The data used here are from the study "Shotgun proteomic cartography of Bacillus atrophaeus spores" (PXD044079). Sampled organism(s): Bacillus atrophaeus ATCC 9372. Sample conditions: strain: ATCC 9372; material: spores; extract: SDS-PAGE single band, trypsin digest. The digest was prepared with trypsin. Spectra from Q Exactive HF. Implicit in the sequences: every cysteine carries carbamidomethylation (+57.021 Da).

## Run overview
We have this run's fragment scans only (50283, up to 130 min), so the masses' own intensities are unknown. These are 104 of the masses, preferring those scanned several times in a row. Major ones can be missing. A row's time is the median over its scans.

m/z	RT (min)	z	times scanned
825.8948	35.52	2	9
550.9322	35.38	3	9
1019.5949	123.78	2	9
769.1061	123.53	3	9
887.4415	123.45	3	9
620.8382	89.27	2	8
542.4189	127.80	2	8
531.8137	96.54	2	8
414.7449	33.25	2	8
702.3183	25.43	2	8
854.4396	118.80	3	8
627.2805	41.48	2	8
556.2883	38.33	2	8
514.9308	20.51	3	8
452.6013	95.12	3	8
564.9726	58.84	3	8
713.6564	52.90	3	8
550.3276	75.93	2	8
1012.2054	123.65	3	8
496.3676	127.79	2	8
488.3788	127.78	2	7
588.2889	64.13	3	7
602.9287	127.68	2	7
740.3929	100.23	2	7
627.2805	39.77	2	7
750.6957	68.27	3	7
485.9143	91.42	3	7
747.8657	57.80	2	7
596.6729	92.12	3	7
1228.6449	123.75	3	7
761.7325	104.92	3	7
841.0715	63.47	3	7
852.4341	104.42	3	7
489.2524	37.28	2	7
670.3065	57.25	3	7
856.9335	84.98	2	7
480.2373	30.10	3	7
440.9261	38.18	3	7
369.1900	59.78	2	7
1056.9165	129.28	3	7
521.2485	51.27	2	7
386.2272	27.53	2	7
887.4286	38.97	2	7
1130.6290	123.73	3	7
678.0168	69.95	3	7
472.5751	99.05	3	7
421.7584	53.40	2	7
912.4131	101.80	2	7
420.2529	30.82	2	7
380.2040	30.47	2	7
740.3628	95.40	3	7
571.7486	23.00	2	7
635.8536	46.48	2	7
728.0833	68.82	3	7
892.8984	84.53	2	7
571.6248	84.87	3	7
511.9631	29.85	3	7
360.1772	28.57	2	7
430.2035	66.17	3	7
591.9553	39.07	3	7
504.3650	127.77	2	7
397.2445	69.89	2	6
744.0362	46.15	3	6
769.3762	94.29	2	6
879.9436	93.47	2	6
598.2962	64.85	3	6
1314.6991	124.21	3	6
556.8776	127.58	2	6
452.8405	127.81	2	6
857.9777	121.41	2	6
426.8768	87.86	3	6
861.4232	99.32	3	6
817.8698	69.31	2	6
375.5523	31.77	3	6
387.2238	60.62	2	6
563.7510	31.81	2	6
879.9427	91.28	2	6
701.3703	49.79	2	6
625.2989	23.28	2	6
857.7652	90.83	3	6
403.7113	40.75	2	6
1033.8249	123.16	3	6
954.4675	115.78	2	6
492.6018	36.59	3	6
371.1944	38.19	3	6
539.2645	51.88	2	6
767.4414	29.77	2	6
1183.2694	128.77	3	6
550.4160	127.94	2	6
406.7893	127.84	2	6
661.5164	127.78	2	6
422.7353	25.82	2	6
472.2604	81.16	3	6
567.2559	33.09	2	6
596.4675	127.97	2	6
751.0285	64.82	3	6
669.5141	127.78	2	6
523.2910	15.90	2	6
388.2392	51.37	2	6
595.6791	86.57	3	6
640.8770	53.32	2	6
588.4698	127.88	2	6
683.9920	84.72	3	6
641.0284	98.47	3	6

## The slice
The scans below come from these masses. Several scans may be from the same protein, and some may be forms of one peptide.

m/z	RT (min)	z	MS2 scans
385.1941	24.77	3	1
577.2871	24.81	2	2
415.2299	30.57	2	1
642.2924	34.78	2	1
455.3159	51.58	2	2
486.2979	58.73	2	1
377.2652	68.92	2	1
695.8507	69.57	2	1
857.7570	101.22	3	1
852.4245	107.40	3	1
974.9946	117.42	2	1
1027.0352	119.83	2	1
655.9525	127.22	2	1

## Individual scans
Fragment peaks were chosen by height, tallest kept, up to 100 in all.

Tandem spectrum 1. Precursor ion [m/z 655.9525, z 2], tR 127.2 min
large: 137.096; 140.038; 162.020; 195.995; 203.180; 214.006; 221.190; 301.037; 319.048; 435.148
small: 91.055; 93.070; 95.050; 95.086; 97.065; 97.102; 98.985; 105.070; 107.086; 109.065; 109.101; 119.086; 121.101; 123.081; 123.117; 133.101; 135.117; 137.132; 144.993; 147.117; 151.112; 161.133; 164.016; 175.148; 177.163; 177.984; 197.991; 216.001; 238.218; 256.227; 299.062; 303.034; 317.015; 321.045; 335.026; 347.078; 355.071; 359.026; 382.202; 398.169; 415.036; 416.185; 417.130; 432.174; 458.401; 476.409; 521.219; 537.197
Annotated peaks: no assignments
Putative IDs: no reliable match

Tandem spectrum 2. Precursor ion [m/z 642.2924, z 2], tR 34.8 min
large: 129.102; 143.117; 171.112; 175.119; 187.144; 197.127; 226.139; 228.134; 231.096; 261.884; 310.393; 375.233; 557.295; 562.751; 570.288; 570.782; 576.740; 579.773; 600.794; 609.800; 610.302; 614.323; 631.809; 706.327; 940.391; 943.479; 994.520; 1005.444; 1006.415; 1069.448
Annotated peaks:
| m/z | ion |
|---|---|
| 175.12 | y1 |
| 375.23 | y3 |
| 706.33 | y6 |
| 940.39 | y8 |
| 1069.45 | y9 |
| 1005.44 | y9-CH4SO |
| 576.74 | y10-H2O^2 |
| 197.13 | b2-H2O |
| 187.14 | a2 |
Putative IDs:
  ITESM(ox)TDDSIR (confident)
From: DEAD-box ATP-dependent RNA helicase CshB (cshB, A0ABN3ZFP7)

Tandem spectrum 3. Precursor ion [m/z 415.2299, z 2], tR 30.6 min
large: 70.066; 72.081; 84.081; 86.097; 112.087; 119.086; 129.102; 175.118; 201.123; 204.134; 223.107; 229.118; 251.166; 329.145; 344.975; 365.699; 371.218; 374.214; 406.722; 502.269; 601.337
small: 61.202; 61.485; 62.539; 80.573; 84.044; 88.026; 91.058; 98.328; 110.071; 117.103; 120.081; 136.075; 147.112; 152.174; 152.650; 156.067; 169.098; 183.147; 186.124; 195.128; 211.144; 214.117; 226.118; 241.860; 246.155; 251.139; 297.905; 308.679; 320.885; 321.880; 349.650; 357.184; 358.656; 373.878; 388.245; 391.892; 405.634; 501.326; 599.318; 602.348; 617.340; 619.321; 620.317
Annotated peaks:
| m/z | ion |
|---|---|
| 175.12 | y1 |
| 246.16 | y2 |
| 374.21 | y3 |
| 502.27 | y4 |
| 601.34 | y5 |
| 229.12 | b2 |
| 357.18 | y3-NH3 |
| 201.12 | a2 |
| 72.08 | Imm-V |
| 84.04 | Imm-Q-NH3 |
| 86.10 | Imm-L/I |
| 112.09 | Imm-R-NH3 |
Putative IDs:
  DIVQQAR (confident)
From: Master regulator for biofilm formation (BATR1942_06315, A0ABN3ZBG9)

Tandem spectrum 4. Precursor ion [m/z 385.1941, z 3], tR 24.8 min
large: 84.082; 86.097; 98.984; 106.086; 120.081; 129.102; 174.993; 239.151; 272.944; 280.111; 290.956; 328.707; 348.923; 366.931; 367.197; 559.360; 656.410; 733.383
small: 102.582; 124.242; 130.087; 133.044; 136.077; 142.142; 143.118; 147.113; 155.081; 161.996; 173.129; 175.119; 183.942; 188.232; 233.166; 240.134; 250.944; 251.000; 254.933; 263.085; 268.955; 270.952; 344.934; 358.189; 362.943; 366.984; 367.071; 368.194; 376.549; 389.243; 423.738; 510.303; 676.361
Annotated peaks:
| m/z | ion |
|---|---|
| 147.11 | y1 |
| 676.36 | y6 |
| 733.38 | y7 |
| 367.20 | y7^2 |
| 423.74 | y8^2 |
| 129.10 | y1-H2O |
| 130.09 | y1-NH3 |
| 358.19 | y7-H2O^2 |
| 133.04 | a1 |
| 280.11 | a2 |
| 84.08 | Imm-K-NH3 |
| 86.10 | Imm-L/I |
| 120.08 | Imm-F |
Putative IDs:
  CFIGGTDKQK (fairly confident)
From: DEAD-box ATP-dependent RNA helicase CshB (cshB, A0ABN3ZFP7)

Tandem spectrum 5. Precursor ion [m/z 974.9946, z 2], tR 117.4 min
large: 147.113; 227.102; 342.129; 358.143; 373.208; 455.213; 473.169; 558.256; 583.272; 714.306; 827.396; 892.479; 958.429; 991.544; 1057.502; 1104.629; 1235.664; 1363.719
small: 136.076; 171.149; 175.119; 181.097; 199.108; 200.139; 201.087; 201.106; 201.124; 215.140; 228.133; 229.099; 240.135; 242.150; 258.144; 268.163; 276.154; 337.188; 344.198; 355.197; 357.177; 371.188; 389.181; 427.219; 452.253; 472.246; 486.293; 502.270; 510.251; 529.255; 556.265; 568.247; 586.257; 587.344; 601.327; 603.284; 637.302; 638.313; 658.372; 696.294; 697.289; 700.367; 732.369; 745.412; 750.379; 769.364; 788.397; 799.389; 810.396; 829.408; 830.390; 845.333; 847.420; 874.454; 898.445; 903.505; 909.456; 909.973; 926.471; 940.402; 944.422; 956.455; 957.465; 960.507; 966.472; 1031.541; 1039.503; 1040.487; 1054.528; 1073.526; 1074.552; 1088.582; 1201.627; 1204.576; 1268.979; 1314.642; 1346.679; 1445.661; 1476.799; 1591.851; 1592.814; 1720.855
Annotated peaks:
| m/z | ion |
|---|---|
| 147.11 | y1 |
| 276.15 | y2 |
| 373.21 | y3 |
| 486.29 | y4 |
| 587.34 | y5 |
| 658.37 | y6 |
| 745.41 | y7 |
| 892.48 | y8 |
| 991.54 | y9 |
| 1104.63 | y10 |
| 1235.66 | y11 |
| 1363.72 | y12 |
| 1476.80 | y13 |
| 1591.85 | y14 |
| 1720.86 | y15 |
| 909.46 | y16^2 |
| 229.10 | b2 |
| 358.14 | b3 |
| 473.17 | b4 |
| 586.26 | b5 |
| 714.31 | b6 |
| 958.43 | b8 |
| 1057.50 | b9 |
| 1204.58 | b10 |
| 258.14 | y2-H2O |
| 355.20 | y3-H2O |
| 874.45 | y8-H2O |
| 1346.68 | y12-NH3 |
| 568.25 | b5-H2O |
| 696.29 | b6-H2O |
| 697.29 | b6-NH3 |
| 1039.50 | b9-H2O |
| 1040.49 | b9-NH3 |
| 1445.66 | b13-H2O |
| 201.11 | a2 |
| 558.26 | a5 |
| 966.47 | precursor-NH3^2 |
| 199.11 | internal PE-CO |
| 215.14 | internal TI |
| 227.10 | internal PE |
| 242.15 | internal LQ |
| 342.13 | internal PED |
| 344.20 | internal MLV |
| 357.18 | internal DLQ |
| 455.21 | internal PEDL |
| 583.27 | internal PEDLQ |
Putative IDs:
  MPEDLQMLVFSATIPEK (confident)
From: DEAD-box ATP-dependent RNA helicase CshB (cshB, A0ABN3ZFP7)

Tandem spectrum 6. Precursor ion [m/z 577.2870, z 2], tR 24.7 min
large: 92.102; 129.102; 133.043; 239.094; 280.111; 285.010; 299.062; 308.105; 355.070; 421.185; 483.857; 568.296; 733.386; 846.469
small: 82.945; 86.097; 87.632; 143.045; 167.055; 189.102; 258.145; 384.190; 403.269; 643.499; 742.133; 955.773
Annotated peaks:
| m/z | ion |
|---|---|
| 403.27 | y3 |
| 733.39 | y7 |
| 846.47 | y8 |
| 308.11 | b2 |
| 421.19 | b3 |
| 129.10 | y1-H2O |
| 258.15 | y2-NH3 |
| 133.04 | a1 |
| 280.11 | a2 |
| 86.10 | Imm-L/I |
Putative IDs:
  CFIGGTDKQK (fairly confident)
From: DEAD-box ATP-dependent RNA helicase CshB (cshB, A0ABN3ZFP7)

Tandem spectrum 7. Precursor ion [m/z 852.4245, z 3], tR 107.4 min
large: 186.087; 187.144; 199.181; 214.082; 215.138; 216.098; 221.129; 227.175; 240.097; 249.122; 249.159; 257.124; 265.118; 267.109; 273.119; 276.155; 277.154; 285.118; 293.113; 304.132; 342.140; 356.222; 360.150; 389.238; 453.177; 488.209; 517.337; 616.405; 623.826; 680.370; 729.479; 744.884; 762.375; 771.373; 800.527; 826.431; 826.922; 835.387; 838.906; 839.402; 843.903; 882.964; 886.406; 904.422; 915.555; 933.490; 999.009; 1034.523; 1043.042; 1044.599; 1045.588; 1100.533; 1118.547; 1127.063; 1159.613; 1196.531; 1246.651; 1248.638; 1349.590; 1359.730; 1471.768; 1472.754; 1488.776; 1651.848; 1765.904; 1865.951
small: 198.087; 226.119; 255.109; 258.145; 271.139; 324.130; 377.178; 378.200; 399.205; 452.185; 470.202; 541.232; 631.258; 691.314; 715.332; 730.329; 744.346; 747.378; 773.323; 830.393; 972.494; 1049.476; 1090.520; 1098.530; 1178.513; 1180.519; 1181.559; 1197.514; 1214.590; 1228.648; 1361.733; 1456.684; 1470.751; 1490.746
Annotated peaks:
| m/z | ion |
|---|---|
| 276.16 | y2 |
| 389.24 | y3 |
| 517.34 | y4 |
| 616.41 | y5 |
| 729.48 | y6 |
| 800.53 | y7 |
| 915.56 | y8 |
| 1044.60 | y9 |
| 1159.61 | y10 |
| 1246.65 | y11 |
| 623.83 | y11^2 |
| 1359.73 | y12 |
| 680.37 | y12^2 |
| 1488.78 | y13 |
| 744.88 | y13^2 |
| 1651.85 | y14 |
| 826.43 | y14^2 |
| 882.96 | y15^2 |
| 1865.95 | y16 |
| 933.49 | y16^2 |
| 999.01 | y17^2 |
| 1034.52 | y18^2 |
| 1127.06 | y20^2 |
| 216.10 | b3 |
| 360.15 | b5 |
| 488.21 | b6 |
| 904.42 | b10 |
| 1196.53 | b12 |
| 258.15 | y2-H2O |
| 1228.65 | y11-H2O |
| 1470.75 | y13-H2O |
| 1471.77 | y13-NH3 |
| 1118.55 | y20-NH3^2 |
| 198.09 | b3-H2O |
| 285.12 | b4-H2O |
| 342.14 | b5-H2O |
| 470.20 | b6-H2O |
| 541.23 | b7-H2O |
| 773.32 | b9-H2O |
| 886.41 | b10-H2O |
| 1049.48 | b11-H2O |
| 1178.51 | b12-H2O |
| 186.09 | internal GQ |
| 187.14 | internal TI-CO |
| 215.14 | internal TI |
| 249.16 | internal IY-CO |
| 255.11 | internal SGQ-H2O |
| 257.12 | internal GQA |
| 265.12 | internal YE-CO |
| 273.12 | internal SGQ |
| 277.15 | internal IY |
| 293.11 | internal YE |
| 304.13 | internal AMT |
| 378.20 | internal TIY |
Putative IDs:
  AGSSGQAMTIYELSDEDALVKLEK (confident)
From: DEAD-box ATP-dependent RNA helicase CshB (cshB, A0ABN3ZFP7)

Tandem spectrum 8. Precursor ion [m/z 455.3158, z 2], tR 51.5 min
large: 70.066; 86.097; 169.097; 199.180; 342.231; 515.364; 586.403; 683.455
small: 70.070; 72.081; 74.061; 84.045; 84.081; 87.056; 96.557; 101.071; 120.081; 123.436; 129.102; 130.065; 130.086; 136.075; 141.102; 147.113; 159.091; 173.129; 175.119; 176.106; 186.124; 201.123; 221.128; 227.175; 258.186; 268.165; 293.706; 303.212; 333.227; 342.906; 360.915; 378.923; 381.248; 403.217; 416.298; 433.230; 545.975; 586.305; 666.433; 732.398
Annotated peaks:
| m/z | ion |
|---|---|
| 175.12 | y1 |
| 303.21 | y2 |
| 416.30 | y3 |
| 515.36 | y4 |
| 258.19 | y4^2 |
| 586.40 | y5 |
| 293.71 | y5^2 |
| 683.46 | y6 |
| 342.23 | y6^2 |
| 227.18 | b2 |
| 666.43 | y6-NH3 |
| 199.18 | a2 |
| 141.10 | internal PA-CO |
| 169.10 | internal PA |
| 268.17 | internal PAV |
| 381.25 | internal IPAV |
| 70.07 | Imm-P |
| 72.08 | Imm-V |
| 84.08 | Imm-K-NH3 |
| 86.10 | Imm-L/I |
Putative IDs:
  LIPAVLKR (confident)
From: DEAD-box ATP-dependent RNA helicase CshB (cshB, A0ABN3ZFP7)

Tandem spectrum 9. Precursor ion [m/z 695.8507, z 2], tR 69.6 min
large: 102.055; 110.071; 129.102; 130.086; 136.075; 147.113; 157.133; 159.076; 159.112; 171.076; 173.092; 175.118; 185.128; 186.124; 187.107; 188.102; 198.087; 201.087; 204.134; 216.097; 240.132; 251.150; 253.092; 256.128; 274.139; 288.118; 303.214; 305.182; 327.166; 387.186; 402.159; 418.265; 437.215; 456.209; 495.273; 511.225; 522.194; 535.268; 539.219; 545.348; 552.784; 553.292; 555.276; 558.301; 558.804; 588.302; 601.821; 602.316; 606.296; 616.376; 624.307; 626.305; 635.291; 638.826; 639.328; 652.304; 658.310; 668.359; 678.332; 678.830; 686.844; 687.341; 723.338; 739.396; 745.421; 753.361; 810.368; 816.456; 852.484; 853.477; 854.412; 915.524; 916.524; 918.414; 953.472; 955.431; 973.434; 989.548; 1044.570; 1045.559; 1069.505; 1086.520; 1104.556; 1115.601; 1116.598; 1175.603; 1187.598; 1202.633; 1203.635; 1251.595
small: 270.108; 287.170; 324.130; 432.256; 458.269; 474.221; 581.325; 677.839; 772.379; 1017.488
Annotated peaks:
| m/z | ion |
|---|---|
| 147.11 | y1 |
| 204.13 | y2 |
| 305.18 | y3 |
| 418.27 | y4 |
| 581.33 | y5 |
| 668.36 | y6 |
| 739.40 | y7 |
| 852.48 | y8 |
| 989.55 | y9 |
| 495.27 | y9^2 |
| 1104.56 | y10 |
| 552.78 | y10^2 |
| 1175.60 | y11 |
| 588.30 | y11^2 |
| 638.83 | y12^2 |
| 216.10 | b2 |
| 402.16 | b4 |
| 539.22 | b5 |
| 652.30 | b6 |
| 723.34 | b7 |
| 810.37 | b8 |
| 973.43 | b9 |
| 1086.52 | b10 |
| 129.10 | y1-H2O |
| 130.09 | y1-NH3 |
| 186.12 | y2-H2O |
| 187.11 | y2-NH3 |
| 287.17 | y3-H2O |
| 198.09 | b2-H2O |
| 270.11 | b3-NH3 |
| 522.19 | b5-NH3 |
| 955.43 | b9-H2O |
| 1069.51 | b10-NH3 |
| 188.10 | a2 |
| 511.23 | a5 |
| 624.31 | a6 |
| 686.84 | precursor-H2O^2 |
| 687.34 | precursor-NH3^2 |
| 157.13 | internal IA-CO |
| 159.08 | internal AS |
| 173.09 | internal TA |
| 185.13 | internal IA |
| 251.15 | internal HI |
| 253.09 | internal DH |
| 288.12 | internal TAD |
| 324.13 | internal ADH |
| 437.22 | internal ADHI |
| 110.07 | Imm-H |
| 136.08 | Imm-Y |
| 639.33 | y12^2 M+1 |
Putative IDs:
  NTADHIASYLTGK (confident)
From: DEAD-box ATP-dependent RNA helicase CshB (cshB, A0ABN3ZFP7)
Probable co-eluting peptide: SVSAEVAEAIEKR (2+), giving y1 175.12, b3 274.14, y2 303.21, y3 432.26, b5 474.22, y5 616.38, y6 745.42, y7 816.46, y8 915.52, y9 1044.57, y10 1115.60, y11 1202.63

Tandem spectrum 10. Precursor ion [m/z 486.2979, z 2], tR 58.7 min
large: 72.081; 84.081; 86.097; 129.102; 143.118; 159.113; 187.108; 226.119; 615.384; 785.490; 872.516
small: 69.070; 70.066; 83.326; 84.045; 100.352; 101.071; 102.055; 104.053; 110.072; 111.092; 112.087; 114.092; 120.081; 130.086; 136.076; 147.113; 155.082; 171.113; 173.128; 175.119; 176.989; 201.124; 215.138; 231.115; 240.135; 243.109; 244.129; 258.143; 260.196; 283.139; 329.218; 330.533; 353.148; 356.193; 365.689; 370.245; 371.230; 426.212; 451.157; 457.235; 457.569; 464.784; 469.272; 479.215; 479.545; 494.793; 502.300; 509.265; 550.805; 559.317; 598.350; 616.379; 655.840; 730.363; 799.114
Annotated peaks:
| m/z | ion |
|---|---|
| 147.11 | y1 |
| 260.20 | y2 |
| 502.30 | y4 |
| 615.38 | y5 |
| 785.49 | y7 |
| 872.52 | y8 |
| 187.11 | b2 |
| 244.13 | b3 |
| 129.10 | y1-H2O |
| 130.09 | y1-NH3 |
| 370.25 | y3-H2O |
| 371.23 | y3-NH3 |
| 598.35 | y5-NH3 |
| 226.12 | b3-H2O |
| 159.11 | a2 |
| 143.12 | internal GI-CO |
| 171.11 | internal GI |
| 240.14 | internal SGI-H2O |
| 243.11 | internal NQ |
| 258.14 | internal SGI |
| 356.19 | internal INQ |
| 72.08 | Imm-V |
| 84.05 | Imm-Q-NH3 |
| 84.08 | Imm-K-NH3 |
| 86.10 | Imm-L/I |
| 101.07 | Imm-Q |
Putative IDs:
  VSGIINQIK (confident)
From: Master regulator for biofilm formation (BATR1942_06315, A0ABN3ZBG9)

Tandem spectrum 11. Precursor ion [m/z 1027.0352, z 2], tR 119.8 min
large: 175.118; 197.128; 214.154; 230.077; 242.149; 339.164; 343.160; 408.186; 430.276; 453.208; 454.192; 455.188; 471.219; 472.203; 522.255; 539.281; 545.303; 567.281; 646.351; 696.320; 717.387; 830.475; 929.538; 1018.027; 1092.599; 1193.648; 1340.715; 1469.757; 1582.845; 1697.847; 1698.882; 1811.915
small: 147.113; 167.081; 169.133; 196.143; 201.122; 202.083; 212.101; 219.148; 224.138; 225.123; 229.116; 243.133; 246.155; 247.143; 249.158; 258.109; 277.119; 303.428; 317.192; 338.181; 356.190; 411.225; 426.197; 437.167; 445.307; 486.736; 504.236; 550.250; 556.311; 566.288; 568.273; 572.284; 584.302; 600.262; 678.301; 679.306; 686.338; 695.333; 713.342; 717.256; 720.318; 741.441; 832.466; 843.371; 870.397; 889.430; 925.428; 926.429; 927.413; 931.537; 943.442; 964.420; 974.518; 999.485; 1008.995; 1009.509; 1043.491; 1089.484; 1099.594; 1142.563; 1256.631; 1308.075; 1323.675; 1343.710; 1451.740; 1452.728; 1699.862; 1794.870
Annotated peaks:
| m/z | ion |
|---|---|
| 175.12 | y1 |
| 246.16 | y2 |
| 317.19 | y3 |
| 430.28 | y4 |
| 545.30 | y5 |
| 646.35 | y6 |
| 717.39 | y7 |
| 830.48 | y8 |
| 929.54 | y9 |
| 1092.60 | y10 |
| 1193.65 | y11 |
| 1340.72 | y12 |
| 1469.76 | y13 |
| 1582.85 | y14 |
| 1811.92 | y16 |
| 242.15 | b2 |
| 356.19 | b3 |
| 471.22 | b4 |
| 584.30 | b5 |
| 713.34 | b6 |
| 1451.74 | y13-H2O |
| 1452.73 | y13-NH3 |
| 1794.87 | y16-NH3 |
| 224.14 | b2-H2O |
| 225.12 | b2-NH3 |
| 338.18 | b3-H2O |
| 339.16 | b3-NH3 |
| 453.21 | b4-H2O |
| 454.19 | b4-NH3 |
| 566.29 | b5-H2O |
| 567.28 | b5-NH3 |
| 695.33 | b6-H2O |
| 696.32 | b6-NH3 |
| 943.44 | b8-H2O |
| 214.15 | a2 |
| 556.31 | a5 |
| 1018.03 | precursor-H2O^2 |
| 201.12 | internal DL-CO |
| 202.08 | internal ND-CO |
| 229.12 | internal DL |
| 230.08 | internal ND |
| 243.13 | internal LE |
| 277.12 | internal EF |
| 343.16 | internal IND |
| 472.20 | internal NDLE |
Putative IDs:
  QINDLEFTYVIATDLAAR (confident)
From: DEAD-box ATP-dependent RNA helicase CshB (cshB, A0ABN3ZFP7)

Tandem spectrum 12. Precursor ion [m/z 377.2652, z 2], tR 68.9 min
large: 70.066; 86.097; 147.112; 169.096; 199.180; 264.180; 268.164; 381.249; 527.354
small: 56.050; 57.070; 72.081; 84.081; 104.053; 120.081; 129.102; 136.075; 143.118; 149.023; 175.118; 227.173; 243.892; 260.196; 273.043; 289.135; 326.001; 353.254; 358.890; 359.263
Annotated peaks:
| m/z | ion |
|---|---|
| 147.11 | y1 |
| 260.20 | y2 |
| 359.26 | y3 |
| 527.35 | y5 |
| 264.18 | y5^2 |
| 227.17 | b2 |
| 129.10 | y1-H2O |
| 199.18 | a2 |
| 169.10 | internal PA |
| 268.16 | internal PAV |
| 381.25 | internal IPAV |
| 70.07 | Imm-P |
| 72.08 | Imm-V |
| 84.08 | Imm-K-NH3 |
| 86.10 | Imm-L/I |
Putative IDs:
  LIPAVLK (tentative)
From: DEAD-box ATP-dependent RNA helicase CshB (cshB, A0ABN3ZFP7), if the peptide is right

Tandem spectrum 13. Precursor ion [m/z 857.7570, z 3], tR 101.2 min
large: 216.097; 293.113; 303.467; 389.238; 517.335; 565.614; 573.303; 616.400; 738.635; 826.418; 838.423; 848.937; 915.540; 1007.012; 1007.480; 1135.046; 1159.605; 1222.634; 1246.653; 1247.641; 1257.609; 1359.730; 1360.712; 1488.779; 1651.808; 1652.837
Against scan 7, the neutral mass is about 16.00 Da heavier. The peaks in common include that scan's y4, y5, y8, y10, y11, y12, y13 and y14^2. Moved by the same mass, divided by the ion's charge: scan 7's y17^2 to 1007.01, y20^2 to 1135.05.
Annotated peaks:
| m/z | ion |
|---|---|
| 389.24 | y3 |
| 517.34 | y4 |
| 616.40 | y5 |
| 915.54 | y8 |
| 1159.61 | y10 |
| 1246.65 | y11 |
| 1359.73 | y12 |
| 1488.78 | y13 |
| 826.42 | y14^2 |
| 1007.01 | y17^2 |
| 1135.05 | y20^2 |
| 216.10 | b3 |
| 293.11 | internal YE |
Putative IDs:
  AGSSGQAM(ox)TIYELSDEDALVKLEK (confident)
From: DEAD-box ATP-dependent RNA helicase CshB (cshB, A0ABN3ZFP7)

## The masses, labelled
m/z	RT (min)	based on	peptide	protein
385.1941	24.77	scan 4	CFIGGTDKQK	cshB
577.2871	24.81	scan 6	CFIGGTDKQK	cshB
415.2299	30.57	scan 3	DIVQQAR	Master regulator for biofilm formation (A0ABN3ZBG9)
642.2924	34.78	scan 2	ITESM(ox)TDDSIR	cshB
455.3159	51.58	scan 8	LIPAVLKR	cshB
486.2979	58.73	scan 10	VSGIINQIK	Master regulator for biofilm formation (A0ABN3ZBG9)
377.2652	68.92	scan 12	LIPAVLK (only a guess)	cshB, if the peptide is right
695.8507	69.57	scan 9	NTADHIASYLTGK	cshB
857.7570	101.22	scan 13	AGSSGQAM(ox)TIYELSDEDALVKLEK	cshB
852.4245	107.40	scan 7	AGSSGQAMTIYELSDEDALVKLEK	cshB
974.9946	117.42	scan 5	MPEDLQMLVFSATIPEK	cshB
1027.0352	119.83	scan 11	QINDLEFTYVIATDLAAR	cshB
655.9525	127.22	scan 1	not assigned	-

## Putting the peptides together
- Scans 2, 4, 5, 6, 7, 8, 9, 11 and 13: 7 peptides of DEAD-box ATP-dependent RNA helicase CshB (cshB, A0ABN3ZFP7). These scans cover residues 34-41, 95-105, 108-117, 177-193, 256-268, 290-307 and 339-362 of its 438 residues. Scan 12 may belong here too.
- Scans 3 and 10: 2 peptides of Master regulator for biofilm formation (BATR1942_06315, A0ABN3ZBG9). These scans cover residues 8-14 and 42-50 of its 143 residues.